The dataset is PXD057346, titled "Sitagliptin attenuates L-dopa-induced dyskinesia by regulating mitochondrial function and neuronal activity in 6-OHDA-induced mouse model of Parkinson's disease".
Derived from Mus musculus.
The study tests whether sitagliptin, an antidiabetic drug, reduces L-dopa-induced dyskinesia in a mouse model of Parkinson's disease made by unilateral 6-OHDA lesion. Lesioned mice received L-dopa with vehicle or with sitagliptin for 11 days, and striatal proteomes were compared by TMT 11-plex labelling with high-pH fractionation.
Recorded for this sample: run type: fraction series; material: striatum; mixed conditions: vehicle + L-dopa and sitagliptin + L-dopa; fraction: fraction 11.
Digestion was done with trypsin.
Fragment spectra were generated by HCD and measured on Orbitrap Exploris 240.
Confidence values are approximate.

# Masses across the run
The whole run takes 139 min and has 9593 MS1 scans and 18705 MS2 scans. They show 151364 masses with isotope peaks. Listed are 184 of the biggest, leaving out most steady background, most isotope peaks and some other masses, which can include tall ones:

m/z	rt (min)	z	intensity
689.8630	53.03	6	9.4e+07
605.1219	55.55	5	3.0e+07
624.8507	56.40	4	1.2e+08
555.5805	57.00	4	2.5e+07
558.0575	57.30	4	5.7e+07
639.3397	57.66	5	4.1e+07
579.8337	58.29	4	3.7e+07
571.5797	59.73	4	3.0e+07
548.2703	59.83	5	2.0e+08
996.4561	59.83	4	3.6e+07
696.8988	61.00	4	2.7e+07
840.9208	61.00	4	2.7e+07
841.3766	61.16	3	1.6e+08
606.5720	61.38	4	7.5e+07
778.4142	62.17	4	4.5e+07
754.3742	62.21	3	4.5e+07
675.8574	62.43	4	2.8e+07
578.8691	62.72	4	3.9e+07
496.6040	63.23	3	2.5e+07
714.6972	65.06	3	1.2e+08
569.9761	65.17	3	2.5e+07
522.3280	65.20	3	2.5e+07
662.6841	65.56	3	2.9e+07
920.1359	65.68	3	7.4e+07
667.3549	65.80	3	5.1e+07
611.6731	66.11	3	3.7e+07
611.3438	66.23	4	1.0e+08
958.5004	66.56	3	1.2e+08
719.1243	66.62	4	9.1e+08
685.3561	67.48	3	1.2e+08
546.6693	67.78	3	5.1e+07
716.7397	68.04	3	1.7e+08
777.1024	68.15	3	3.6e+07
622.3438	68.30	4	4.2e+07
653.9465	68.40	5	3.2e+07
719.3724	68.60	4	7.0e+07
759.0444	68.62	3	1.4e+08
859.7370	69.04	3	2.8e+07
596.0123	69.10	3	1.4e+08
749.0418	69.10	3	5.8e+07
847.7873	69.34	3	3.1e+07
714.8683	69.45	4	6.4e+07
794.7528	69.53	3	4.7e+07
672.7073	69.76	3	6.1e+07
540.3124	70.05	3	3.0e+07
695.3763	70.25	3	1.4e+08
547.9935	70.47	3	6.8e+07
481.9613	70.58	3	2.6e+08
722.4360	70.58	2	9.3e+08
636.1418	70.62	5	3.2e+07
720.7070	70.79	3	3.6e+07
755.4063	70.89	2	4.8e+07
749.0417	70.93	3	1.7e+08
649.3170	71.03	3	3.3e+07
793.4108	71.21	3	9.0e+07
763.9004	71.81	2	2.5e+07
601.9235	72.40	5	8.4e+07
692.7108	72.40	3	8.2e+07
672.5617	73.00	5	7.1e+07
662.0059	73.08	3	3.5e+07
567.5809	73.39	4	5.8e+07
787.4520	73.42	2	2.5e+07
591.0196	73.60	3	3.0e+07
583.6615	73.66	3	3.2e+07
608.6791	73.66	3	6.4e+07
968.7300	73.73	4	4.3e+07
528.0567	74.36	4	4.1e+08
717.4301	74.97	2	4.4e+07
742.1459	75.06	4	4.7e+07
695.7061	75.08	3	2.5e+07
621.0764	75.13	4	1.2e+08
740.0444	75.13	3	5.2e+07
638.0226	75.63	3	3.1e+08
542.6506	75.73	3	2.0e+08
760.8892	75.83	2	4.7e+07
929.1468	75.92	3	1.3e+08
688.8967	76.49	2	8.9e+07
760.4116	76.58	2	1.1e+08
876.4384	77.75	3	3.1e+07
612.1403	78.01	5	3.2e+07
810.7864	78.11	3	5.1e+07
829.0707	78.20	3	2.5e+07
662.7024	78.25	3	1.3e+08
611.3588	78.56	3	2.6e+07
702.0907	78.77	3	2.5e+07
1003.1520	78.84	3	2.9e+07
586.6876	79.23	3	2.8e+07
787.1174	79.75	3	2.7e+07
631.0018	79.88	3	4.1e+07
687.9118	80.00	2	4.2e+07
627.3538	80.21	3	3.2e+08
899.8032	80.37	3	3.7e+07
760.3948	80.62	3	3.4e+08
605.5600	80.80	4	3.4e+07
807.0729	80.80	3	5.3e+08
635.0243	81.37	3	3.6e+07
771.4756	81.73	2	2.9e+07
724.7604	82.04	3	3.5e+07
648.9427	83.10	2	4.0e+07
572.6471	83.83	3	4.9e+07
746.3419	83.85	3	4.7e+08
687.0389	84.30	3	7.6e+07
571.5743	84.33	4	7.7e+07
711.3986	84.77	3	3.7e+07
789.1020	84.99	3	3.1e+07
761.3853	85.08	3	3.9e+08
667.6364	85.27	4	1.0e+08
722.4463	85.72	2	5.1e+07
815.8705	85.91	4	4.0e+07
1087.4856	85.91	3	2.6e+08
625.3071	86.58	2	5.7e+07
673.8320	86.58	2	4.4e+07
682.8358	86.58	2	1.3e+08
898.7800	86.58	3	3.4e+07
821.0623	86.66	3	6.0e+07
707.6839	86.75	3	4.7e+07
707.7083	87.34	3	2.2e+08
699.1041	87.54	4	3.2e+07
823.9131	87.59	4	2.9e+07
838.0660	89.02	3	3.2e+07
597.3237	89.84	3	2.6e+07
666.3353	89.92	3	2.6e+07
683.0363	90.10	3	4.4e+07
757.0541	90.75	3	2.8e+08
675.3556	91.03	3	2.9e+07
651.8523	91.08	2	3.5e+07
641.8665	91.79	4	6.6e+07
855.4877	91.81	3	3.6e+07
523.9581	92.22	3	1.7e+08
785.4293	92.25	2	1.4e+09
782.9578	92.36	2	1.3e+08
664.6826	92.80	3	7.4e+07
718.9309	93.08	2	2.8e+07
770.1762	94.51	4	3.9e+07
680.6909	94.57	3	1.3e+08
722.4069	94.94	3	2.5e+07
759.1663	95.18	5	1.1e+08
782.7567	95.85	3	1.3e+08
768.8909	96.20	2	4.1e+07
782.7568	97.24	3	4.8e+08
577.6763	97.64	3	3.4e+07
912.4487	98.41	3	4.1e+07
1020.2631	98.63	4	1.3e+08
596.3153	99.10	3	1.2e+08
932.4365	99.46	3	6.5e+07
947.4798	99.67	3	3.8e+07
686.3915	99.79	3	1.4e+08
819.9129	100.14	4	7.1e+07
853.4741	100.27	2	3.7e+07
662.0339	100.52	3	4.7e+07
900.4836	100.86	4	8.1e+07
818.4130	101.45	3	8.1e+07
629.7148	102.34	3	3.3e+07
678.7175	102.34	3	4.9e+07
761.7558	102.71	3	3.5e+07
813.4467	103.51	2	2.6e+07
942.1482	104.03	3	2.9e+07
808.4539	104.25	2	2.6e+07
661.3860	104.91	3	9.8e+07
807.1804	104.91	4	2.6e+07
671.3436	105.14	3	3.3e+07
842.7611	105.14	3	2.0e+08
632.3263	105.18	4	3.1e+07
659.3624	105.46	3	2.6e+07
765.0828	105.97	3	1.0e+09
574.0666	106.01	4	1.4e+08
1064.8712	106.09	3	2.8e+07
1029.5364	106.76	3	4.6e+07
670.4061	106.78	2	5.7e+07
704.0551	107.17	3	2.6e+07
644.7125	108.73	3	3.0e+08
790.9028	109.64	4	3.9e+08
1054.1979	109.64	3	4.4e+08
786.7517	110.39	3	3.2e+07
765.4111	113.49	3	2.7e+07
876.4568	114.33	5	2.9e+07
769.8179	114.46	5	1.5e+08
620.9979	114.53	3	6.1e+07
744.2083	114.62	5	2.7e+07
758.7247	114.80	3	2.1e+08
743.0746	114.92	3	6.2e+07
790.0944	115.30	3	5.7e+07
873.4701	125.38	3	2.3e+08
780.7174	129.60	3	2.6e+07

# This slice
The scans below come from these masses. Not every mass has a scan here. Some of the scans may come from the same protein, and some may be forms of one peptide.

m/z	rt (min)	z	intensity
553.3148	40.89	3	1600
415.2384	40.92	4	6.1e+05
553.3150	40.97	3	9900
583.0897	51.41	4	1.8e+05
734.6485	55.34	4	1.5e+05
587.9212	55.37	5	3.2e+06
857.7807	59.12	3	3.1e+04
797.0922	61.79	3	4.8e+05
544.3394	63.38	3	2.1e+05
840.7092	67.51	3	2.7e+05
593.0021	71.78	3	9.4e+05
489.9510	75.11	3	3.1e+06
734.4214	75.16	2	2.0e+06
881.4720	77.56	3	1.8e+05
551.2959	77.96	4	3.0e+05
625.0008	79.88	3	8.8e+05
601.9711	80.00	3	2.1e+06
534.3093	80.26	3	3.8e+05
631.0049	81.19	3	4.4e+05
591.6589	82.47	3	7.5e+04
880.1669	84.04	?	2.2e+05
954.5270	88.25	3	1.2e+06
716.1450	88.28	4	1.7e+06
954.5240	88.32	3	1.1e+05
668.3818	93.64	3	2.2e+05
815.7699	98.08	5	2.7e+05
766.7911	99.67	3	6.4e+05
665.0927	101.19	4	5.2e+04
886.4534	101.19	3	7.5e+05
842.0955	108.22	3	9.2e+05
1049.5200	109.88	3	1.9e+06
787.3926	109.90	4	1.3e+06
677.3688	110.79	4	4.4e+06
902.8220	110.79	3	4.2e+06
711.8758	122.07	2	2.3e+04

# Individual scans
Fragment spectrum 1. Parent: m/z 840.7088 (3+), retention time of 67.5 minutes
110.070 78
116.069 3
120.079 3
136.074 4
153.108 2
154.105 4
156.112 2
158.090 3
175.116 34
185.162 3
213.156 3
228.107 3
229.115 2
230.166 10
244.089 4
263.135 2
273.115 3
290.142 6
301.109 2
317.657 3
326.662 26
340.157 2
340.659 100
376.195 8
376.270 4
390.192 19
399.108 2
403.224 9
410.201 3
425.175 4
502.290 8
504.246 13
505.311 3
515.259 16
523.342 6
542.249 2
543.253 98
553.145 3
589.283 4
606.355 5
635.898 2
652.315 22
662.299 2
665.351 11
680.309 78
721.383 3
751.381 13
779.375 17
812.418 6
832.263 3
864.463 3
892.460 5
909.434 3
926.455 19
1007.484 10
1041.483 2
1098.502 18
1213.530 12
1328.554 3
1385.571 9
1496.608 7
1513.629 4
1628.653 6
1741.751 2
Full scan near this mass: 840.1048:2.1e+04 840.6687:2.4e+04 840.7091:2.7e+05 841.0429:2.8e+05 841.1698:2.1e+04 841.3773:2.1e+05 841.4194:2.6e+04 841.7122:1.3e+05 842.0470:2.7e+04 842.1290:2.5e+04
Fragment matches: y1 +K(tmt) at 376.270, y2 +E at 505.311, y5 +EEE at 892.460, y6 +D at 1007.484, y6 2+ at 504.246, immonium H at 110.070
Leading candidate: (tmt)-EGGHSLPM(ox)SQEDDEEEEK(tmt)
Probability: 60%
Close rivals: other (40%)

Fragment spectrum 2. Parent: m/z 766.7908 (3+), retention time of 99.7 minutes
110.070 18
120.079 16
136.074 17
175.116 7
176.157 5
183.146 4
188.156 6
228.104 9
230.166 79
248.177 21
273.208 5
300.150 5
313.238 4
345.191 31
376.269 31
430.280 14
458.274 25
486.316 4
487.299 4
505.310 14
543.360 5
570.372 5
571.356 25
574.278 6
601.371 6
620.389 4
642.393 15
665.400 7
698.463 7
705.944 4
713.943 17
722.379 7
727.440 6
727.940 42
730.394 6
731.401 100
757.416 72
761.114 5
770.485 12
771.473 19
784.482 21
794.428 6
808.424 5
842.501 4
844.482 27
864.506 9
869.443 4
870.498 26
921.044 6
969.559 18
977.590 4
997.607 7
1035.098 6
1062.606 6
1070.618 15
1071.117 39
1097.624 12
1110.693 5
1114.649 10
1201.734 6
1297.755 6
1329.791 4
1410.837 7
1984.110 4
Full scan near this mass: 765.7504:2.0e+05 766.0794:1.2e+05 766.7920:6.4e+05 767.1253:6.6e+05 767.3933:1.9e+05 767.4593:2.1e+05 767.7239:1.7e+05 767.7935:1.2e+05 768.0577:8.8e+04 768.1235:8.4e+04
Fragment matches: y1 +K(tmt) at 376.269, y2 +E at 505.310, y4 +PE at 731.401, y5 +L at 844.482, y6 +K(tmt) at 1201.734, y6 2+ at 601.371, y7 +Q at 1329.791, y7 2+ at 665.400, y9 2+ +IV at 771.473, y11 2+ +AD at 864.506, y12 2+ +L at 921.044, y13 2+ +I at 977.590, b1 +(tmt)-D at 345.191, b2 +I at 458.274, b3 +L at 571.356, b4 +A at 642.393, b5 +D at 757.416, b6 +I at 870.498, b7 +V at 969.559, b8 +Q at 1097.624, b9 2+ +K(tmt) at 727.940, b10 2+ +L at 784.482, y2-H2O at 487.299, y8-H2O at 1410.837, a2 at 430.280, a3 at 543.360, a6 at 842.501, parent-NH3 3+ at 761.114, int(LAD) at 300.150, int(QK(tmt)) at 486.316, int(IVQK(tmt)) at 698.463, intact tag at 230.166
Leading candidate: (tmt)-DILADIVQK(tmt)LPEEK(tmt)
Probability: 99%

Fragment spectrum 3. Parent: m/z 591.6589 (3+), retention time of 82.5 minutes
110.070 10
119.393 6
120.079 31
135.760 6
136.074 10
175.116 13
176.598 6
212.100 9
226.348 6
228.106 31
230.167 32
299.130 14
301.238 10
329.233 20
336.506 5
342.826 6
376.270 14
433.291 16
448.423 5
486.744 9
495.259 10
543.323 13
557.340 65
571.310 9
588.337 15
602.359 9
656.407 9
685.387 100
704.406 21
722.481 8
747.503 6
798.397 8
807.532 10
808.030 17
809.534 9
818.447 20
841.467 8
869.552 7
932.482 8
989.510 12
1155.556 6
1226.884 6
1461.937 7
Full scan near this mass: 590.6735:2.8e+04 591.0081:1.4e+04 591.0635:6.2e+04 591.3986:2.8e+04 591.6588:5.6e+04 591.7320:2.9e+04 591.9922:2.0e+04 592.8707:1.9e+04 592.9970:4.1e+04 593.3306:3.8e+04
Fragment matches: y1 +R at 175.116, y5 at 588.337, y6 +P at 685.387, b1 +(tmt)-V at 329.233, b3 +LD at 557.340, b4 +F at 704.406, b5 +N at 818.447, b6 +N at 932.482, b7 +G at 989.510, y5-NH3 at 571.310, a1 at 301.238, int(PN) at 212.100, int(PNS) at 299.130, immonium F at 120.079, intact tag at 230.167
Leading candidate: (tmt)-VLDFNNGVPNSVLR
Probability: 99%

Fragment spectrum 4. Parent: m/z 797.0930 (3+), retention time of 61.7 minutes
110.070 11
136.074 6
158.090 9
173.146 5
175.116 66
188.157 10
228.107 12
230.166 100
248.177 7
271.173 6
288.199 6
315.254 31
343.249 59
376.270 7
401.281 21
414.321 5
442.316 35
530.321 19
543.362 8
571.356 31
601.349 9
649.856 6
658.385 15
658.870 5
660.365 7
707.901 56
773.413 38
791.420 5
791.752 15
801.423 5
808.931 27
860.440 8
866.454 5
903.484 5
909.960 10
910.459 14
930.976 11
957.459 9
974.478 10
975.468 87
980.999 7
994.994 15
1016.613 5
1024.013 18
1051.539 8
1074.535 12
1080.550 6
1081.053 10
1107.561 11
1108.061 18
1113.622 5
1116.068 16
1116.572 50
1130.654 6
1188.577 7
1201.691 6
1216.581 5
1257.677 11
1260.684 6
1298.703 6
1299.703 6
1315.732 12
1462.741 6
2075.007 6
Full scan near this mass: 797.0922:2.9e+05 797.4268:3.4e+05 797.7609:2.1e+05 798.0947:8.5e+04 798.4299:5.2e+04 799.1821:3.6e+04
Fragment matches: y1 +R at 175.116, y2 +L at 288.199, y3 +L at 401.281, y4 +E at 530.321, y6 +K(tmt)E at 1016.613, y7 +N at 1130.654, y8 +A at 1201.691, y8 2+ at 601.349, y9 +N at 1315.732, y10 2+ +V at 707.901, y12 2+ +SD at 808.931, y14 2+ +SD at 909.960, y15 2+ +E at 974.478, y16 2+ +V at 1024.013, b1 +(tmt)-L at 343.249, b2 +V at 442.316, b3 +E at 571.356, b4 +S at 658.385, b5 +D at 773.413, b6 +S at 860.440, b7 +D at 975.468, b8 +V at 1074.535, b9 +N at 1188.577, b14 2+ at 994.994, b15 2+ +L at 1051.539, y1-NH3 at 158.090, y2-NH3 at 271.173, y7-NH3 at 1113.622, y9-NH3 at 1298.703, y9-NH3 2+ at 649.856, b7-H2O at 957.459, a1 at 315.254, a2 at 414.321, a3 at 543.362, parent-NH3 3+ at 791.420, intact tag at 230.166, y14 2+ isotope at 910.459, y9-NH3 isotope at 1299.703
Leading candidate: (tmt)-LVESDSDVNANK(tmt)EELLR
Probability: 99%

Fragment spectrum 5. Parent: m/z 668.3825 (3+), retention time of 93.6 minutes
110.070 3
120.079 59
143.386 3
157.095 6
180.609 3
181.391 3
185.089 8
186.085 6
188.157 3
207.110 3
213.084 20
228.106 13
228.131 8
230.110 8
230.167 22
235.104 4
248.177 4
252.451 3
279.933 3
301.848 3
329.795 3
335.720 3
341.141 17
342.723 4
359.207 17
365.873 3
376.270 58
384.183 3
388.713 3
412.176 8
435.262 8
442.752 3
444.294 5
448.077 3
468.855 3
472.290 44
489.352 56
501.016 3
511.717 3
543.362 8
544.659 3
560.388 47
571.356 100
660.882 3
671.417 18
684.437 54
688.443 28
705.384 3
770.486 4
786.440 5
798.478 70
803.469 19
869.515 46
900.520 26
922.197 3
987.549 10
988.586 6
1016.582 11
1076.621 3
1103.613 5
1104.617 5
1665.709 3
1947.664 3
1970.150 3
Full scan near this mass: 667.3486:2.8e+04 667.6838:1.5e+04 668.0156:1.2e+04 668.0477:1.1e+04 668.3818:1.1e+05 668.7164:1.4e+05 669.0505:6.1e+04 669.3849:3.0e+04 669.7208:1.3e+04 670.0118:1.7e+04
Fragment matches: y1 +K(tmt) at 376.270, y2 +L at 489.352, y3 +A at 560.388, y4 +Q at 688.443, y5 +D at 803.469, y6 +P at 900.520, y7 +S at 987.549, b1 +(tmt)-E at 359.207, b2 +L at 472.290, b3 +V at 571.356, b4 +I at 684.437, b5 +N at 798.478, b6 +A at 869.515, b7 +F at 1016.582, b8 +S at 1103.613, y4-NH3 at 671.417, y5-NH3 at 786.440, a2 at 444.294, a3 at 543.362, a5 at 770.486, a7 at 988.586, int(SP-CO) at 157.095, int(SP) at 185.089, int(NA) at 186.085, int(FS-CO) at 207.110, int(PD) at 213.084, int(IN) at 228.131, int(FS) at 235.104, int(PDQ) at 341.141, int(PDQA) at 412.176, immonium F at 120.079, intact tag at 230.167, b8 isotope at 1104.617
Leading candidate: (tmt)-ELVINAFSPDQALK(tmt)
Probability: 99%

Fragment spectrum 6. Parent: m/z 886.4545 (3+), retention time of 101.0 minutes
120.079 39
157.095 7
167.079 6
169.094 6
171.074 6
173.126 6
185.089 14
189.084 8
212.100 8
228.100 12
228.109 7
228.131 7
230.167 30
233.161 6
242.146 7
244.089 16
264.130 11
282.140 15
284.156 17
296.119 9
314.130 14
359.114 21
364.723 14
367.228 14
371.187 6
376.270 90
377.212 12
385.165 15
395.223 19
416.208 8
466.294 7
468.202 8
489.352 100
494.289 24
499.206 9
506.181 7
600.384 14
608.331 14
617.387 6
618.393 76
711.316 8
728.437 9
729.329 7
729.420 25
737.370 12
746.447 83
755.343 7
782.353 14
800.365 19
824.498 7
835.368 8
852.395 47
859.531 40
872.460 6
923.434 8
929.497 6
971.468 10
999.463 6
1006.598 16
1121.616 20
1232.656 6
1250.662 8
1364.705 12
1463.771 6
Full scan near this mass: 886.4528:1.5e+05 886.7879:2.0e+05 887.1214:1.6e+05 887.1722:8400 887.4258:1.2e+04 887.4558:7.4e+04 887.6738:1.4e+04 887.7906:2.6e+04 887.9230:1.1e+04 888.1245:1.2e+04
Fragment matches: y1 +K(tmt) at 376.270, y2 +L at 489.352, y3 +E at 618.393, y4 +Q at 746.447, y5 +L at 859.531, y6 +F at 1006.598, y7 +D at 1121.616, y8 +E at 1250.662, y9 +N at 1364.705, y10 +V at 1463.771, y14 2+ at 929.497, b2 +TS at 189.084, b4 +IN at 416.208, b7 +PSE at 729.329, b8 +A at 800.365, y3-H2O at 600.384, y4-H2O at 728.437, y4-NH3 at 729.420, y4-H2O 2+ at 364.723, y8-H2O at 1232.656, y13-NH3 2+ at 872.460, b2-H2O at 171.074, b3-H2O at 284.156, b7-H2O at 711.316, b8-H2O at 782.353, int(PS-CO) at 157.095, int(PS-H2O) at 167.079, int(AP) at 169.094, int(PS) at 185.089, int(NP) at 212.100, int(IN) at 228.131, int(LQ) at 242.146, int(NE) at 244.089, int(PPS-H2O) at 264.130, int(PPS) at 282.140, int(PSE-H2O) at 296.119, int(PSE) at 314.130, int(NED) at 359.114, int(LQE) at 371.187, int(PSEA) at 385.165, int(PPSI) at 395.223, int(PPSIV) at 494.289, int(NEDF) at 506.181, int(PPSIVN) at 608.331, immonium F at 120.079, intact tag at 230.167
Leading candidate: TSINPSEAPPSIVNEDFLQELK(tmt)
Probability: 99%

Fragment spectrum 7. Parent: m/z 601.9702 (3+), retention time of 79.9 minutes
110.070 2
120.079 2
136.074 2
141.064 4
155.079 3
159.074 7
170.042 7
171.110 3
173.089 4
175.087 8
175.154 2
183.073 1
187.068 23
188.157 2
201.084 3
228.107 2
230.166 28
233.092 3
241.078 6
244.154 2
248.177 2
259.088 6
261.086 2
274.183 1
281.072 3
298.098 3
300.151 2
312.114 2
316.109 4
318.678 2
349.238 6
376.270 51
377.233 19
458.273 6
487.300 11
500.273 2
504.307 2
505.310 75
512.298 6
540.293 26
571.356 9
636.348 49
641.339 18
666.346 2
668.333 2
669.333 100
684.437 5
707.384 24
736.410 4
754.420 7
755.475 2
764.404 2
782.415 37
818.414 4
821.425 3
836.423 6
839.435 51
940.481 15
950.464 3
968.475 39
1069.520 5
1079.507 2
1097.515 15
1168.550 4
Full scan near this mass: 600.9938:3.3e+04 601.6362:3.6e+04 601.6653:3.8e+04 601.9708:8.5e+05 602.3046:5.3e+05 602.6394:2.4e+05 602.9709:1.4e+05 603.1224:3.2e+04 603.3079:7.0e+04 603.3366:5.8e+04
Fragment matches: y1 +K(tmt) at 376.270, y2 +E at 505.310, y3 +M at 636.348, y3 2+ at 318.678, y4 +A at 707.384, y5 +E at 836.423, b1 +(tmt)-F at 377.233, b2 +Y at 540.293, b3 +E at 669.333, b4 +L at 782.415, b5 +G at 839.435, b6 +E at 968.475, b7 +E at 1097.515, b8 +A at 1168.550, y2-H2O at 487.300, y2-H2O 2+ at 244.154, y5-H2O at 818.414, b4-H2O at 764.404, b5-H2O at 821.425, b6-H2O at 950.464, b7-H2O at 1079.507, a1 at 349.238, a2 at 512.298, a3 at 641.339, a4 at 754.420, a6 at 940.481, a7 at 1069.520, int(GE-CO) at 159.074, int(LG) at 171.110, int(EA-CO) at 173.089, int(EA-H2O) at 183.073, int(GE) at 187.068, int(EA) at 201.084, int(ME-CO) at 233.092, int(EE-H2O) at 241.078, int(EE) at 259.088, int(ME) at 261.086, int(GEE-H2O) at 298.098, int(ELG) at 300.151, int(GEE) at 316.109, immonium F at 120.079, immonium Y at 136.074, intact tag at 230.166
Leading candidate: (tmt)-FYELGEEAMEK(tmt)
Probability: 99%

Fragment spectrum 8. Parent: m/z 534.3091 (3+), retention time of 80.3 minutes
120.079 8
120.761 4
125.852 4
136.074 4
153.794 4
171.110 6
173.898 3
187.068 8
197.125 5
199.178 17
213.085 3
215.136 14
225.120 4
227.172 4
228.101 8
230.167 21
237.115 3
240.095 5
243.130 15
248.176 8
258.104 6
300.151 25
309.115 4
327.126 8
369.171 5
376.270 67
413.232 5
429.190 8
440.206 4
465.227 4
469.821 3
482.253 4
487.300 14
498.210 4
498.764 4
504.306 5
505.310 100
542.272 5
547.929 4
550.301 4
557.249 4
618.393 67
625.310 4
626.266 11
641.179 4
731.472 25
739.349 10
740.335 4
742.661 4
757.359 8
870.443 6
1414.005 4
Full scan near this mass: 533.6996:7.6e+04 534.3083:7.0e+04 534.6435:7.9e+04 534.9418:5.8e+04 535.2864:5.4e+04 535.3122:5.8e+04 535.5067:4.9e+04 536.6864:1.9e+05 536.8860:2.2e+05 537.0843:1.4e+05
Fragment matches: y1 +K(tmt) at 376.270, y2 +E at 505.310, y3 +L at 618.393, y4 +L at 731.472, b2 +IG at 171.110, b3 +E at 300.151, b4 +L at 413.232, b5 +E at 542.272, b7 +QS at 757.359, b8 +L at 870.443, y2-H2O at 487.300, b7-H2O at 739.349, b7-NH3 at 740.335, int(GE) at 187.068, int(LL-CO) at 199.178, int(EL-CO) at 215.136, int(EL-H2O) at 225.120, int(LL) at 227.172, int(EQ-H2O) at 240.095, int(EL) at 243.130, int(EQ) at 258.104, int(GELE) at 429.190, intact tag at 230.167
Leading candidate: IGELEQSLLLEK(tmt)
Probability: 99%

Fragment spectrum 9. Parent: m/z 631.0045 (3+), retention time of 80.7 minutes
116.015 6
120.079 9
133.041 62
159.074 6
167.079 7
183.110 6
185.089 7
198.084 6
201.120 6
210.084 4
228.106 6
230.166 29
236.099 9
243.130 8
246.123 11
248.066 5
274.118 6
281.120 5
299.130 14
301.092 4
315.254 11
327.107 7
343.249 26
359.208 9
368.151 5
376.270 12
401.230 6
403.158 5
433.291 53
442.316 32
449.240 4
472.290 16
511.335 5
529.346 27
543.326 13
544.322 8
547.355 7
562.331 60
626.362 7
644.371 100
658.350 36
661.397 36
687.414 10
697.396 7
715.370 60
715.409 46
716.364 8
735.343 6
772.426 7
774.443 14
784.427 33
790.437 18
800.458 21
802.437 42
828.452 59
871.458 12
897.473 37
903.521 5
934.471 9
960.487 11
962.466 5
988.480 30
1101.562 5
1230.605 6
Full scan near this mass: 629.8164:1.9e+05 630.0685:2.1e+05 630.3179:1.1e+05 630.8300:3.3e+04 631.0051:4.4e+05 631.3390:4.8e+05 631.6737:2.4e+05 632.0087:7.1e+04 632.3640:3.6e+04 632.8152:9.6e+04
Fragment matches: y1 +K(tmt) at 376.270, y2 +G at 433.291, y3 +E at 562.331, y4 +V at 661.397, y5 +E at 790.437, y6 +L at 903.521, b1 +(tmt)-E at 359.208, b2 +I at 472.290, b3 +A at 543.326, b4 +D at 658.350, b5 +G at 715.370, b6 +L at 828.452, b7 +C(cam) at 988.480, b8 +L at 1101.562, b9 +E at 1230.605, y3-H2O at 544.322, y4-NH3 at 644.371, y5-H2O at 772.426, a6 at 800.458, a7 at 960.487, int(LE) at 243.130, int(LC(cam)-CO) at 246.123, int(LC(cam)) at 274.118, int(C(cam)LE) at 403.158, immonium C(cam) at 133.041, intact tag at 230.166
Leading candidate: (tmt)-EIADGLC(cam)LEVEGK(tmt)
Probability: 99%

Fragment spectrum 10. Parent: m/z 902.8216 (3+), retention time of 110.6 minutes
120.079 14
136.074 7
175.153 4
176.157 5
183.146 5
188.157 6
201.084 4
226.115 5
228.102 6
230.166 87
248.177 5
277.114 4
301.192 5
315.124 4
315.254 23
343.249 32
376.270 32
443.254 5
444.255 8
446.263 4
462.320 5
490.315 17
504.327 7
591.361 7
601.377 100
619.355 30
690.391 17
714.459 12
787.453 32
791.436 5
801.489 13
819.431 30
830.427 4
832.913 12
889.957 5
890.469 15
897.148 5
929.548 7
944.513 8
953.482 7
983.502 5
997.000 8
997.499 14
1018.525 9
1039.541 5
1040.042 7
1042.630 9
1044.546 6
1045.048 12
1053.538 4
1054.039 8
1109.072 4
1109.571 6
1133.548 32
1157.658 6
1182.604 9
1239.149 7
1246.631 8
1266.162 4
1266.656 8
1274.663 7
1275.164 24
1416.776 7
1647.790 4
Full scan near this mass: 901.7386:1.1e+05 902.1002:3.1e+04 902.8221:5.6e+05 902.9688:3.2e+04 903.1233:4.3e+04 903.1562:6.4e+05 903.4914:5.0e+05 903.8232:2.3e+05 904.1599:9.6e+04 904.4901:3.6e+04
Fragment matches: y1 +K(tmt) at 376.270, y2 +Q at 504.327, y3 +P at 601.377, y3 2+ at 301.192, y4 +L at 714.459, y5 +S at 801.489, y6 +Q at 929.548, y7 +I at 1042.630, y8 +D at 1157.658, y11 2+ +LFR at 787.453, y14 2+ +AQD at 944.513, y16 2+ +AE at 1044.546, y17 2+ +E at 1109.072, y18 2+ +F at 1182.604, b1 +(tmt)-L at 343.249, b2 +F at 490.315, b3 +E at 619.355, b4 +A at 690.391, b5 +E at 819.431, b6 +A at 890.469, b7 +Q at 1018.525, b8 +D at 1133.548, b9 +L at 1246.631, b12 2+ +FRD at 832.913, b14 2+ +IQ at 953.482, b15 2+ +S at 997.000, b16 2+ +L at 1053.538, b12-NH3 at 1647.790, a1 at 315.254, a2 at 462.320, a3 at 591.361, a5 at 791.436, parent-NH3 3+ at 897.148, int(EA) at 201.084, int(PQ) at 226.115, int(FE) at 277.114, int(AQD) at 315.124, immonium F at 120.079, intact tag at 230.166, b15 2+ isotope at 997.499, y16 2+ isotope at 1045.048, b16 2+ isotope at 1054.039, y17 2+ isotope at 1109.571
Leading candidate: (tmt)-LFEAEAQDLFRDIQSLPQK(tmt)
Probability: 99%

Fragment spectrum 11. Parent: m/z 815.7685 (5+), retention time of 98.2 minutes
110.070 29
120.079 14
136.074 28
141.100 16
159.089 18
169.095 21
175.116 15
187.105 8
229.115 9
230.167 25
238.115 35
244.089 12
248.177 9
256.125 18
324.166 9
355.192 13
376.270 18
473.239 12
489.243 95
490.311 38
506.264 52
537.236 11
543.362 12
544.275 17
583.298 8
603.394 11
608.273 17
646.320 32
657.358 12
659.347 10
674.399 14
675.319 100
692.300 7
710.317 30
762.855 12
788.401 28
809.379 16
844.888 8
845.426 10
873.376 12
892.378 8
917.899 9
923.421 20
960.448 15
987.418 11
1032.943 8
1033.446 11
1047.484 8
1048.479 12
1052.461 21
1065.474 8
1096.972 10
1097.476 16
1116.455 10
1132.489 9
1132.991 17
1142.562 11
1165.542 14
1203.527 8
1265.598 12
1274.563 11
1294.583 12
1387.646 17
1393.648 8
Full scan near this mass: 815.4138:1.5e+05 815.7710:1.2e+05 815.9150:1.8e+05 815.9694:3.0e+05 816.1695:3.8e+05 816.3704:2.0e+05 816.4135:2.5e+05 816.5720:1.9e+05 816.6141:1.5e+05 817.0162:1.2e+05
Fragment matches: y1 +R at 175.116, y4 +PFS at 506.264, y6 +GM(ox) at 710.317, y7 +Y at 873.376, y8 +N at 987.418, y9 +E at 1116.455, b3 +(tmt)-GSD at 489.243, b4 +W at 675.319, b5 +L at 788.401, b6 +G at 845.426, b7 +D at 960.448, b9 +QD at 1203.527, b10 +A at 1274.563, b11 +I at 1387.646, b12 2+ +H at 762.855, b14 2+ +YM(ox) at 917.899, b16 2+ +TE at 1032.943, b17 2+ +Q at 1096.972, b18 2+ +A at 1132.489, y6-CH4SO at 646.320, y6-H2O at 692.300, y7-CH4SO at 809.379, y8-CH4SO at 923.421, y9-CH4SO at 1052.461, y10-CH4SO at 1165.542, y11-CH4SO at 1294.583, y12-CH4SO at 1393.648, int(AP-CO) at 141.100, int(AP) at 169.095, int(SV) at 187.105, int(VE) at 229.115, int(PAS-H2O) at 238.115, int(DQ) at 244.089, int(PAS) at 256.125, int(PASV) at 355.192, int(PASVVE) at 583.298, immonium H at 110.070, immonium F at 120.079, immonium Y at 136.074, immonium W at 159.089, intact tag at 230.167, b16 2+ isotope at 1033.446, b17 2+ isotope at 1097.476, b18 2+ isotope at 1132.991
Leading candidate: (tmt)-GSDWLGDQDAIHYM(ox)TEQAPASVVELENYGM(ox)PFSR
Probability: 99%

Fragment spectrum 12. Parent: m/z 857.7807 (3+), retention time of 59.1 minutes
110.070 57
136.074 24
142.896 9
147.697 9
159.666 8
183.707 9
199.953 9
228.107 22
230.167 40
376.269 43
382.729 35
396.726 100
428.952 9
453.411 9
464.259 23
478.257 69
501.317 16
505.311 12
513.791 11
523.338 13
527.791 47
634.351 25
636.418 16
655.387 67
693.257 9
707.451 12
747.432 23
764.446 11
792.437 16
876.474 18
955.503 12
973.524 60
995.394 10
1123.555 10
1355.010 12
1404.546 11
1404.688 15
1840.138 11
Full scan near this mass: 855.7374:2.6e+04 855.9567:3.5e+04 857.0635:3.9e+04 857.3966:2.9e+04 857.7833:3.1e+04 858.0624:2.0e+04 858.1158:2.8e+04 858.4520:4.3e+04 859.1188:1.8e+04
Fragment matches: y1 +K(tmt) at 376.269, y2 +E at 505.311, y3 +E at 634.351, y4 +L at 747.432, y5 +E at 876.474, y6 +P at 973.524, y10 at 1404.688, b3 +(tmt)-AVT at 501.317, b5 +PG at 655.387, b6 +H at 792.437, b6 2+ at 396.726, b7 +Y at 955.503, b7 2+ at 478.257, b8 2+ +V at 527.791, a6 at 764.446, immonium H at 110.070, immonium Y at 136.074, intact tag at 230.167
Leading candidate: (tmt)-AVTPGHYVLSESQPELEEK(tmt)
Probability: 99%

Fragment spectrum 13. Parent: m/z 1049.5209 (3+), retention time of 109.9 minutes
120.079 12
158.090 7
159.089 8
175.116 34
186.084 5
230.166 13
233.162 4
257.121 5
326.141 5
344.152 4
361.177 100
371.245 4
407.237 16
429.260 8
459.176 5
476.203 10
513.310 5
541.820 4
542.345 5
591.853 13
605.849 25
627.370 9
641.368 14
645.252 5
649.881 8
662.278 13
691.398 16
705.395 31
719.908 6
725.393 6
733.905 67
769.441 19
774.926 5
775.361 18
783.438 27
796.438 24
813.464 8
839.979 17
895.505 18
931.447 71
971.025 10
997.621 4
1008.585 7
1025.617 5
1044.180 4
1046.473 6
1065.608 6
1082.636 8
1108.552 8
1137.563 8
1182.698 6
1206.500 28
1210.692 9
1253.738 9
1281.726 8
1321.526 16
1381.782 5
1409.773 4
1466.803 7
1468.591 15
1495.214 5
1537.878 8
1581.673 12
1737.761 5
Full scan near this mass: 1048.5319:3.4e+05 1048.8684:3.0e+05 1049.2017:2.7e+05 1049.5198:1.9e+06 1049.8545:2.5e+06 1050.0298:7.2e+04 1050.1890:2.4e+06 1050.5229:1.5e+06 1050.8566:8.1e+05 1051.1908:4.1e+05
Fragment matches: y1 +R at 175.116, y3 +GE at 361.177, y4 +N(deam) at 476.203, y5 +W at 662.278, y6 +L at 775.361, y8 +GV at 931.447, y9 +D at 1046.473, y10 +C(cam) at 1206.500, y11 +D at 1321.526, y12 +F at 1468.591, y13 +L at 1581.673, y15 +GV at 1737.761, b3 +(tmt)-GAA at 429.260, b4 +L at 542.345, b6 +RD at 813.464, b6 2+ at 407.237, b8 +VL at 1025.617, b8 2+ at 513.310, b9 +G at 1082.636, b9 2+ at 541.820, b10 +Q at 1210.692, b10 2+ at 605.849, b11 +A at 1281.726, b11 2+ at 641.368, b12 +Q at 1409.773, b12 2+ at 705.395, b13 +G at 1466.803, b13 2+ at 733.905, b14 2+ +V at 783.438, b15 2+ +L at 839.979, b17 2+ +FD at 971.025, b19 2+ +C(cam)D at 1108.552, y1-NH3 at 158.090, y3-NH3 at 344.152, y4-NH3 at 459.176, y5-NH3 at 645.252, b6-NH3 at 796.438, b7-NH3 at 895.505, b8-NH3 at 1008.585, b9-NH3 at 1065.608, b13-NH3 2+ at 725.393, b14-NH3 2+ at 774.926, a8 at 997.621, a10 at 1182.698, a11 at 1253.738, a12 at 1381.782, int(GQ) at 186.084, int(GQA) at 257.121, immonium F at 120.079, immonium W at 159.089, intact tag at 230.166
Leading candidate: (tmt)-GAALRDVLGQAQGVLFDC(cam)DGVLWN(deam)GER
Probability: 99%

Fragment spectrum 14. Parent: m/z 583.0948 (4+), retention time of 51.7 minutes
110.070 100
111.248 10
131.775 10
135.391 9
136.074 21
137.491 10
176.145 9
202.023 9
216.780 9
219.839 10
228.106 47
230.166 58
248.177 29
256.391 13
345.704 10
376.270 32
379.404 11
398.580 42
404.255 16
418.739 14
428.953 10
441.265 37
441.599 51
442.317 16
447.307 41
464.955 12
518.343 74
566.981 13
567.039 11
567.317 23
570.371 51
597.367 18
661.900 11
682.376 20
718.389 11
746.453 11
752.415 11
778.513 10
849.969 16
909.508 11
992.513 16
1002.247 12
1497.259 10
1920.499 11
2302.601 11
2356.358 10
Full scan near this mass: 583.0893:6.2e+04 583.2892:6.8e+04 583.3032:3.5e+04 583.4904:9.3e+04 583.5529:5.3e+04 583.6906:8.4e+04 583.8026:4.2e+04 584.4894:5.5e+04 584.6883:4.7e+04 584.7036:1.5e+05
Fragment matches: y1 +K(tmt) at 376.270, y2 +A at 447.307, y3 +A at 518.343, y5 +DI at 746.453, y6 +Y at 909.508, b2 +(tmt)-VL at 442.317, b3 +Q at 570.371, b5 2+ +HE at 418.739, b6 2+ +K(tmt) at 597.367, b6 3+ at 398.580, b7 3+ +Q at 441.265, b10 2+ +VYD at 849.969, b10 3+ at 566.981, b4-NH3 2+ at 345.704, int(QHEK(tmt)) at 752.415, immonium H at 110.070, immonium Y at 136.074, intact tag at 230.166, b7 3+ isotope at 441.599, b10 3+ isotope at 567.317
Leading candidate: (tmt)-VLQHEK(tmt)QVYDIAAK(tmt)
Probability: 99%

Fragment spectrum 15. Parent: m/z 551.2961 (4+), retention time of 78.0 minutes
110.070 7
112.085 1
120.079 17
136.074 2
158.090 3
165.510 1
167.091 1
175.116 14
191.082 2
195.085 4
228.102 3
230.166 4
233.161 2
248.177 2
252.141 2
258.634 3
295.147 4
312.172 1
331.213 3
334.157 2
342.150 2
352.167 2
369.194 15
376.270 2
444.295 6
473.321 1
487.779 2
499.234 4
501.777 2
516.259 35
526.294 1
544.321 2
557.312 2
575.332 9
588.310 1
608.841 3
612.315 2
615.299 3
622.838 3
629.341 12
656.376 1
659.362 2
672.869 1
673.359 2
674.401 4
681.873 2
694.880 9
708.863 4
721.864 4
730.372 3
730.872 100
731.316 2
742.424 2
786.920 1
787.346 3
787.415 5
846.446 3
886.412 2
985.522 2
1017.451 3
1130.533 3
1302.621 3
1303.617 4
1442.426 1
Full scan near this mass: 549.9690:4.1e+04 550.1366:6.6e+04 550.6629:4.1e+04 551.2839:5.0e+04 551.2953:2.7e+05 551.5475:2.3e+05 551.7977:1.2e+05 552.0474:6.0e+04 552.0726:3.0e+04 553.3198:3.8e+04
Fragment matches: y1 +R at 175.116, y2 +H at 312.172, y3 +G at 369.194, y4 +F at 516.259, y4 2+ at 258.634, y5 +L at 629.341, y6 +I at 742.424, b1 +(tmt)-T at 331.213, b2 +L at 444.295, b3 +M at 575.332, b4 +V at 674.401, b6 +GD at 846.446, b7 2+ +R at 501.777, b9 2+ +LE at 622.838, b10 2+ +T at 673.359, b11 2+ +D at 730.872, b12 2+ +I at 787.415, y1-NH3 at 158.090, y2-NH3 at 295.147, y3-NH3 at 352.167, y4-NH3 at 499.234, y5-NH3 at 612.315, b7-NH3 at 985.522, b11-H2O 2+ at 721.864, int(GH-CO) at 167.091, int(GH) at 195.085, int(FGH) at 342.150, immonium H at 110.070, immonium R-NH3 at 112.085, immonium F at 120.079, intact tag at 230.166
Leading candidate: (tmt)-TLMVGDRLETDILFGHR
Probability: 99%

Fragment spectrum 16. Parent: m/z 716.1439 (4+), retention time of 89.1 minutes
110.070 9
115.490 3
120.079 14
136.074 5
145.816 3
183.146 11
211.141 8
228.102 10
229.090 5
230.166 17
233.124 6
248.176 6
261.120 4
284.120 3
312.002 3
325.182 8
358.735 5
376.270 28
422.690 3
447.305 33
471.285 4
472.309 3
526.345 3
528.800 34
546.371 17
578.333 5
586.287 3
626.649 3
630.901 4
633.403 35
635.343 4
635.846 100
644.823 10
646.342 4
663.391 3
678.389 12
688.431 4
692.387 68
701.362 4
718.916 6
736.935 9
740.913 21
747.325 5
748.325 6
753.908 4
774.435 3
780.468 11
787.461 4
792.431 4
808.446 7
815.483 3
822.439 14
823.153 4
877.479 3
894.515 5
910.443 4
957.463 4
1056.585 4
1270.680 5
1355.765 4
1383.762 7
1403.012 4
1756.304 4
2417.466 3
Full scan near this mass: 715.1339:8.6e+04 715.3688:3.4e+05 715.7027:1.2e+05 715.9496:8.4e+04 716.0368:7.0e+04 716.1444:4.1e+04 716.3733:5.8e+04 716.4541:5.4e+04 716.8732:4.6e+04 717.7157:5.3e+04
Fragment matches: y1 +K(tmt) at 376.270, y2 +A at 447.305, y3 +V at 546.371, y4 +S at 633.403, y5 +F at 780.468, y6 +N at 894.515, b2 2+ +(tmt)-EK(tmt) at 358.735, b4 2+ +PQ at 471.285, b5 +D at 1056.585, b5 2+ at 528.800, b6 2+ +V at 578.333, b7 +D at 1270.680, b7 2+ at 635.846, b8 +L at 1383.762, b8 2+ at 692.387, b9 2+ +P at 740.913, b10 2+ +Y at 822.439, y6-NH3 at 877.479, a8 at 1355.765, int(LP-CO) at 183.146, int(LP) at 211.141, int(NN) at 229.090, int(PY-CO) at 233.124, int(PY) at 261.120, int(PLN) at 325.182, int(PLNNF) at 586.287, immonium F at 120.079, immonium Y at 136.074, intact tag at 230.166
Leading candidate: (tmt)-EK(tmt)PQDVDLPYPLNNFSVAK(tmt)
Probability: 99%

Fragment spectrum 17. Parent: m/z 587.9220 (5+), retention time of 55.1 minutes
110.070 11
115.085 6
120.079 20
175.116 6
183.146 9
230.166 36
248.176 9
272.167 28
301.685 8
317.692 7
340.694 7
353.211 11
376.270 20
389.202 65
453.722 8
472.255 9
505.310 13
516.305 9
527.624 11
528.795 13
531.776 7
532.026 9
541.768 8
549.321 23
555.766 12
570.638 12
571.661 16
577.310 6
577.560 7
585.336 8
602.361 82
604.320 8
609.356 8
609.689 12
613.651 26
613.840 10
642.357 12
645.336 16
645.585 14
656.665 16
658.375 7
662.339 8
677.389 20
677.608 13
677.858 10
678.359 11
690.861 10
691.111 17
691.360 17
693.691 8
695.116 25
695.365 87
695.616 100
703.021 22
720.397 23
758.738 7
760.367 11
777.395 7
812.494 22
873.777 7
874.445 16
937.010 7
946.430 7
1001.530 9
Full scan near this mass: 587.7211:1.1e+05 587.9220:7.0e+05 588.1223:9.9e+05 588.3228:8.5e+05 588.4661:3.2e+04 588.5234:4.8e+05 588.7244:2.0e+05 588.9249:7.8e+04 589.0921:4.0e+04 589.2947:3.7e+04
Fragment matches: y1 +K(tmt) at 376.270, y2 +E at 505.310, y3 +P at 602.361, y3 2+ at 301.685, y5 +PL at 812.494, y7 2+ +ER at 549.321, y8 2+ +E at 613.840, y9 2+ +E at 678.359, y10 3+ +K(tmt) at 571.661, y11 3+ +I at 609.356, y12 3+ +F at 658.375, y13 3+ +G at 677.389, y14 3+ +E at 720.397, y15 3+ +D at 758.738, b4 at 777.395, b4 2+ at 389.202, b5 2+ +E at 453.722, b7 2+ +GF at 555.766, b9 3+ +IK(tmt) at 527.624, b10 3+ +E at 570.638, b11 3+ +E at 613.651, b12 3+ +E at 656.665, y3-NH3 at 585.336, b2-NH3 at 516.305, b4-NH3 at 760.367, b6-NH3 at 946.430, immonium F at 120.079, intact tag at 230.166, y11 3+ isotope at 609.689
Leading candidate: (tmt)-FREDEGFIK(tmt)EEERPLPEK(tmt)
Probability: 99%

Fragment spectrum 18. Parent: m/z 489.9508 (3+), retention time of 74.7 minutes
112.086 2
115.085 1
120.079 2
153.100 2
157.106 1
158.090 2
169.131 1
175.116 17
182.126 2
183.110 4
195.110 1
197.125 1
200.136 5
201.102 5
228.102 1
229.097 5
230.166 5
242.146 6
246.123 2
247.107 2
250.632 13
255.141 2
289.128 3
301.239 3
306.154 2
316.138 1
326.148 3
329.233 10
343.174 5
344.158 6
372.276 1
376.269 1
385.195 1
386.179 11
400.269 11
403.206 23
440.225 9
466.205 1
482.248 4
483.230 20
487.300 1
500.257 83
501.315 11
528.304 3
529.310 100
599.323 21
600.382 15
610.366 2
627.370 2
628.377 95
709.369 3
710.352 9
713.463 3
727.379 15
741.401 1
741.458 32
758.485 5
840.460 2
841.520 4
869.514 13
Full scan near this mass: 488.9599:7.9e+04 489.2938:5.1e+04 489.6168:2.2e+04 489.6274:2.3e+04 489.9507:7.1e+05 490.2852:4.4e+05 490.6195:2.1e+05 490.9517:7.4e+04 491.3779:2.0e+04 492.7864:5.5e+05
Fragment matches: y1 +R at 175.116, y2 +M at 306.154, y3 +P at 403.206, y4 +P at 500.257, y4 2+ at 250.632, y5 +V at 599.323, y6 +Q at 727.379, y7 +L at 840.460, b1 +(tmt)-V at 329.233, b2 +A at 400.269, b3 +E at 529.310, b4 +V at 628.377, b5 +L at 741.458, b6 +Q at 869.514, y1-H2O at 157.106, y1-NH3 at 158.090, y2-NH3 at 289.128, y3-H2O at 385.195, y3-NH3 at 386.179, y4-H2O at 482.248, y4-NH3 at 483.230, y6-NH3 at 710.352, b4-H2O at 610.366, a1 at 301.239, a2 at 372.276, a3 at 501.315, a4 at 600.382, a5 at 713.463, a6 at 841.520, int(VP-CO) at 169.131, int(PP) at 195.110, int(VP) at 197.125, int(PM-CO) at 201.102, int(PM) at 229.097, int(LQ) at 242.146, int(PPM) at 326.148, immonium R-NH3 at 112.086, intact tag at 230.166
Leading candidate: (tmt)-VAEVLQVPPMR
Probability: 99%

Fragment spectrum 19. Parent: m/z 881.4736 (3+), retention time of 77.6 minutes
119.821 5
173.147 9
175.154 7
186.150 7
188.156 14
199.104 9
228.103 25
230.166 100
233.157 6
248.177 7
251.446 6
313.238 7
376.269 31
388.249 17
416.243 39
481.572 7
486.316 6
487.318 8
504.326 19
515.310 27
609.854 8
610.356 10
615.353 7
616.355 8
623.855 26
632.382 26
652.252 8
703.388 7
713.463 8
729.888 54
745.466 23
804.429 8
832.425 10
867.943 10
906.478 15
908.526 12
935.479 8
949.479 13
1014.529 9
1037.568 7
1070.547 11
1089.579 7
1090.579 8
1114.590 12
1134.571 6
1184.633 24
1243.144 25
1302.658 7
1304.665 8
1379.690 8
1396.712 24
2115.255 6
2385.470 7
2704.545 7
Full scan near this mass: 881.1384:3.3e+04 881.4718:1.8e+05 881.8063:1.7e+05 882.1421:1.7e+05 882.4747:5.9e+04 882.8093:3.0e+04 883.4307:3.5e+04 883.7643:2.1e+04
Fragment matches: y1 +K(tmt) at 376.269, y2 +Q at 504.326, y3 +Q at 632.382, y4 +L at 745.466, y5 +Y at 908.526, y6 +E at 1037.568, y7 +F at 1184.633, y9 +PD at 1396.712, b1 +(tmt)-W at 416.243, b2 +V at 515.310, b3 +T at 616.355, b4 +S at 703.388, b5 +E at 832.425, b7 2+ +GK(tmt) at 623.855, b9 2+ +PD at 729.888, b11 2+ +FE at 867.943, b12 2+ +Y at 949.479, y2-H2O at 486.316, y3-NH3 at 615.353, y9-NH3 at 1379.690, a1 at 388.249, a2 at 487.318, a5 at 804.429, int(PDFEY) at 652.252, intact tag at 230.166
Leading candidate: (tmt)-WVTSEGK(tmt)PDFEYLQQK(tmt)
Probability: 99%

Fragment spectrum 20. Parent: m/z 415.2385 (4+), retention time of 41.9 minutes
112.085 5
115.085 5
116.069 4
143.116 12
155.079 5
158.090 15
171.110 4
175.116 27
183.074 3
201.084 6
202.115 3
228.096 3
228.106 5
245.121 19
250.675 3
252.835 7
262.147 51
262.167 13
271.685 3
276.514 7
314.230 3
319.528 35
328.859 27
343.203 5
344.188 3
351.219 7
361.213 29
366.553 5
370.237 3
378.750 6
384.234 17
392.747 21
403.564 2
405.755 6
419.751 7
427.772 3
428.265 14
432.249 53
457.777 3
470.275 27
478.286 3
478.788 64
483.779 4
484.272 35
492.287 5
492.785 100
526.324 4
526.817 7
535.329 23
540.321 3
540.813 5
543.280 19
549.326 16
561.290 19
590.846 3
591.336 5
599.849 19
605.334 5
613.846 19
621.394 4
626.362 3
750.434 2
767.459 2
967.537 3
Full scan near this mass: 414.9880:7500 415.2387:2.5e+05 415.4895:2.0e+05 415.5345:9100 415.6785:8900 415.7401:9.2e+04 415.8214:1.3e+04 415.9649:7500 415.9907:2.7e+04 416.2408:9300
Fragment matches: y1 +R at 175.116, y2 +S at 262.147, y3 +V at 361.213, y4 +A at 432.249, y5 +E at 561.290, b2 2+ +(tmt)-RR at 271.685, b4 2+ +LE at 392.747, b4 3+ at 262.167, b5 2+ +A at 428.265, b6 2+ +E at 492.785, b6 3+ at 328.859, b7 2+ +L at 549.326, b7 3+ at 366.553, b8 2+ +E at 613.846, y1-NH3 at 158.090, y2-NH3 at 245.121, y3-H2O at 343.203, y3-NH3 at 344.188, y5-H2O at 543.280, b4-NH3 at 767.459, b4-NH3 2+ at 384.234, b5-NH3 2+ at 419.751, b6-NH3 at 967.537, b6-H2O 2+ at 483.779, b6-NH3 2+ at 484.272, b7-H2O 2+ at 540.321, b7-NH3 2+ at 540.813, b8-NH3 2+ at 605.334, int(AV-CO) at 143.116, int(AV) at 171.110, int(EA-H2O) at 183.074, int(EA) at 201.084, immonium R-NH3 at 112.085
Leading candidate: (tmt)-RRLEAELEAVSR
Probability: 99%

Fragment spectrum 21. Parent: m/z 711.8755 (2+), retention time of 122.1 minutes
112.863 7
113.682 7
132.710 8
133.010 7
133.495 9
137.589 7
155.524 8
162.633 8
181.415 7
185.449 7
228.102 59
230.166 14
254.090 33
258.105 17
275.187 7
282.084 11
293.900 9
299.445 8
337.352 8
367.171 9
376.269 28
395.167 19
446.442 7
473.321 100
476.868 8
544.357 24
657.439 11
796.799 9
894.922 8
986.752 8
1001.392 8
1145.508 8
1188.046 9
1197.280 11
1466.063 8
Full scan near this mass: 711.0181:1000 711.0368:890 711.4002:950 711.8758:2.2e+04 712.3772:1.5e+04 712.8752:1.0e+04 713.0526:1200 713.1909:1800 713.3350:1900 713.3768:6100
Fragment matches: -
Leading candidate: unassigned

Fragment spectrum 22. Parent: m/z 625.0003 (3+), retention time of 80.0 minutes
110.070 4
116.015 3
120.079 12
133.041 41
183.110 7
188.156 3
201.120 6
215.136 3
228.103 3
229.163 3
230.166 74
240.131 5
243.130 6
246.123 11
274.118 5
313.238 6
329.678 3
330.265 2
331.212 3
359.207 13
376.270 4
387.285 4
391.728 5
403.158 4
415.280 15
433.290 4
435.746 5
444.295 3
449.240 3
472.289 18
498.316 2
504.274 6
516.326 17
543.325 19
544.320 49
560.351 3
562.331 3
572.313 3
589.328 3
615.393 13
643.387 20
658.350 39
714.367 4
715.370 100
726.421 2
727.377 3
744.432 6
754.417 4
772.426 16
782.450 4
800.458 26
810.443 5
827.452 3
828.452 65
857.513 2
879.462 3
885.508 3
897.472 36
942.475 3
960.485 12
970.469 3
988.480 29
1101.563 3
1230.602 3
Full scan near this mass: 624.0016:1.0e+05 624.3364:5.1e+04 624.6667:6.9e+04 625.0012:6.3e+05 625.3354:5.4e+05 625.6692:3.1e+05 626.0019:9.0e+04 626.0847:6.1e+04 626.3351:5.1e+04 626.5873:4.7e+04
Relative to scan 9, the neutral mass is about 18.01 Da lighter. The peaks in common include scan 9's b4, b5, b6, b7, b8, b9, y1 and y2. Shifted by that mass: scan 9's y3 to 544.320, y4 to 643.387, y5 to 772.426, y6 to 885.508.
Fragment matches: y1 +K(tmt) at 376.270, y2 +G at 433.290, y3 +E(-h2o) at 544.320, y4 +V at 643.387, y5 +E at 772.426, y6 +L at 885.508, b1 +(tmt)-E at 359.207, b2 +I at 472.289, b3 +A at 543.325, b4 +D at 658.350, b5 +G at 715.370, b6 +L at 828.452, b7 +C(cam) at 988.480, b8 +L at 1101.563, b9 +E at 1230.602, y2-H2O at 415.280, y5-H2O at 754.417, b6-H2O at 810.443, b7-H2O at 970.469, a1 at 331.212, a2 at 444.295, a6 at 800.458, a7 at 960.485, int(LE-CO) at 215.136, int(LE) at 243.130, int(LC(cam)-CO) at 246.123, int(LC(cam)) at 274.118, int(C(cam)LE) at 403.158, immonium C(cam) at 133.041, intact tag at 230.166
Leading candidate: (tmt)-EIADGLC(cam)LEVE(-h2o)GK(tmt)
Probability: 85%
Close rivals: other (15%)

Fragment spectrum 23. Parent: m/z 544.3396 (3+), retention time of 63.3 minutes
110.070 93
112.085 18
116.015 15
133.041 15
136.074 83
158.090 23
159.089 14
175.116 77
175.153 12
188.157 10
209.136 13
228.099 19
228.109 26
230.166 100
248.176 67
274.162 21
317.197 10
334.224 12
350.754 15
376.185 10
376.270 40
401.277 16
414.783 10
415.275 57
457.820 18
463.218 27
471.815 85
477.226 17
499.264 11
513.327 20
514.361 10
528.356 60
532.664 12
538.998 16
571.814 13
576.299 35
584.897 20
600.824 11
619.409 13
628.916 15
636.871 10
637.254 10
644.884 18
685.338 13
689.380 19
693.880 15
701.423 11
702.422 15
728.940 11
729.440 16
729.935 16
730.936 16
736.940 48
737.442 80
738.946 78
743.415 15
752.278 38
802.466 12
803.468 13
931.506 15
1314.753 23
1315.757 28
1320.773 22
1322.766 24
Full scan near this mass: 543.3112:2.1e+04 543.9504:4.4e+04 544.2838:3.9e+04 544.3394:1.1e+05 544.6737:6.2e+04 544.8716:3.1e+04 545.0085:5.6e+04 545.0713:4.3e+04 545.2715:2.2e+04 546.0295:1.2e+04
Fragment matches: y1 +R at 175.116, y3 +SN at 376.185, y4 +S at 463.218, y5 +L at 576.299, y6 +I at 689.380, y7 +L at 802.466, y8 +E at 931.506, y9 2+ +K(tmt) at 644.884, b2 2+ +(tmt)-LK(tmt) at 350.754, b3 2+ +E at 415.275, b4 2+ +L at 471.815, b5 2+ +I at 528.356, b6 2+ +L at 584.897, y1-NH3 at 158.090, b7-H2O 2+ at 619.409, immonium R-NH3 at 112.085, intact tag at 230.166, y7 isotope at 803.468
Leading candidate: (tmt)-LK(tmt)ELILSSNR
Probability: 99%

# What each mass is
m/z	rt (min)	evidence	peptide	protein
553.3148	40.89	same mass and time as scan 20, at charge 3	(tmt)-RRLEAELEAVSR	Clip2
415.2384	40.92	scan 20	(tmt)-RRLEAELEAVSR	Clip2
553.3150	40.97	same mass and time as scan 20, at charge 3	(tmt)-RRLEAELEAVSR	Clip2
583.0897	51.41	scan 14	(tmt)-VLQHEK(tmt)QVYDIAAK(tmt)	Agps
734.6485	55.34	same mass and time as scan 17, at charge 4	(tmt)-FREDEGFIK(tmt)EEERPLPEK(tmt)	Kcna1
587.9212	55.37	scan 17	(tmt)-FREDEGFIK(tmt)EEERPLPEK(tmt)	Kcna1
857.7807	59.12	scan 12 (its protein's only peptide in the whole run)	(tmt)-AVTPGHYVLSESQPELEEK(tmt)	Prdm10 (rests on one peptide)
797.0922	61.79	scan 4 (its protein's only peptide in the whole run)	(tmt)-LVESDSDVNANK(tmt)EELLR	Nav1 (rests on one peptide)
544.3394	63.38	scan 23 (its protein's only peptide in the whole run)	(tmt)-LK(tmt)ELILSSNR	Lrrtm3 (rests on one peptide)
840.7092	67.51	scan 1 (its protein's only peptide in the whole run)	(tmt)-EGGHSLPM(ox)SQEDDEEEEK(tmt) (uncertain)	Hrc, if the peptide is right (rests on one peptide)
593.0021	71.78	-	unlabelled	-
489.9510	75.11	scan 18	(tmt)-VAEVLQVPPMR	Ndufv2
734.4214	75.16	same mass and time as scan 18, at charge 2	(tmt)-VAEVLQVPPMR	Ndufv2
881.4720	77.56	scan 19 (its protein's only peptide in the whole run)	(tmt)-WVTSEGK(tmt)PDFEYLQQK(tmt)	Jmjd4 (rests on one peptide)
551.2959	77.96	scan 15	(tmt)-TLMVGDRLETDILFGHR	Pdxp
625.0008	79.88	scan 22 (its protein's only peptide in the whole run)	(tmt)-EIADGLC(cam)LEVE(-h2o)GK(tmt)	Tpt1 (rests on one peptide)
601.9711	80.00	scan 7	(tmt)-FYELGEEAMEK(tmt)	Kcna1
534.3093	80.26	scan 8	IGELEQSLLLEK(tmt)	Clip2
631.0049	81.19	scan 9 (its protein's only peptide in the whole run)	(tmt)-EIADGLC(cam)LEVEGK(tmt)	Tpt1 (rests on one peptide)
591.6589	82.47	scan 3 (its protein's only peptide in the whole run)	(tmt)-VLDFNNGVPNSVLR	Pdp2 (rests on one peptide)
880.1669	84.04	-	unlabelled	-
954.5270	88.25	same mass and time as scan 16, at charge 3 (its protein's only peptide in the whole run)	(tmt)-EK(tmt)PQDVDLPYPLNNFSVAK(tmt)	Akt3 (rests on one peptide)
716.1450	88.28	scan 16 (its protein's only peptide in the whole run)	(tmt)-EK(tmt)PQDVDLPYPLNNFSVAK(tmt)	Akt3 (rests on one peptide)
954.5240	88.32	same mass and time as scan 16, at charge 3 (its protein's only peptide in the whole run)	(tmt)-EK(tmt)PQDVDLPYPLNNFSVAK(tmt)	Akt3 (rests on one peptide)
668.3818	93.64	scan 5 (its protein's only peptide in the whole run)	(tmt)-ELVINAFSPDQALK(tmt)	Epg5 (rests on one peptide)
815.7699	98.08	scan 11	(tmt)-GSDWLGDQDAIHYM(ox)TEQAPASVVELENYGM(ox)PFSR	Sdha
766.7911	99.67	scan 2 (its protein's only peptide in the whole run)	(tmt)-DILADIVQK(tmt)LPEEK(tmt)	Aox1 (rests on one peptide)
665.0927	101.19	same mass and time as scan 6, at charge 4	TSINPSEAPPSIVNEDFLQELK(tmt)	Agps
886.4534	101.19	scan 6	TSINPSEAPPSIVNEDFLQELK(tmt)	Agps
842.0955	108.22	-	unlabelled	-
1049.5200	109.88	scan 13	(tmt)-GAALRDVLGQAQGVLFDC(cam)DGVLWN(deam)GER	Pdxp
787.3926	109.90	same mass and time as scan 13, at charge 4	(tmt)-GAALRDVLGQAQGVLFDC(cam)DGVLWN(deam)GER	Pdxp
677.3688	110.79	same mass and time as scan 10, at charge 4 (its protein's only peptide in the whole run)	(tmt)-LFEAEAQDLFRDIQSLPQK(tmt)	Ehd4 (rests on one peptide)
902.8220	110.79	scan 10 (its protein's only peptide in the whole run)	(tmt)-LFEAEAQDLFRDIQSLPQK(tmt)	Ehd4 (rests on one peptide)
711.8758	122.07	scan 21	unlabelled	-

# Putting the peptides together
- Scans 6 and 14: 2 peptides of Alkyldihydroxyacetonephosphate synthase, peroxisomal (Agps, Q8C0I1). These scans cover residues 135-156 and 464-477 of its 645 residues.
- Scans 7 and 17: 2 peptides of Potassium voltage-gated channel subfamily A member 1 (Kcna1, P16388). These scans cover residues 119-147 of its 495 residues.
- Scans 8 and 20: 2 peptides of CAP-Gly domain-containing linker protein 2 (Clip2, Q9Z0H8). These scans cover residues 471-482 and 876-887 of its 1047 residues.
- Scans 13 and 15: 2 peptides of Chronophin (Pdxp, P60487). These scans cover residues 9-35 and 229-245 of its 292 residues.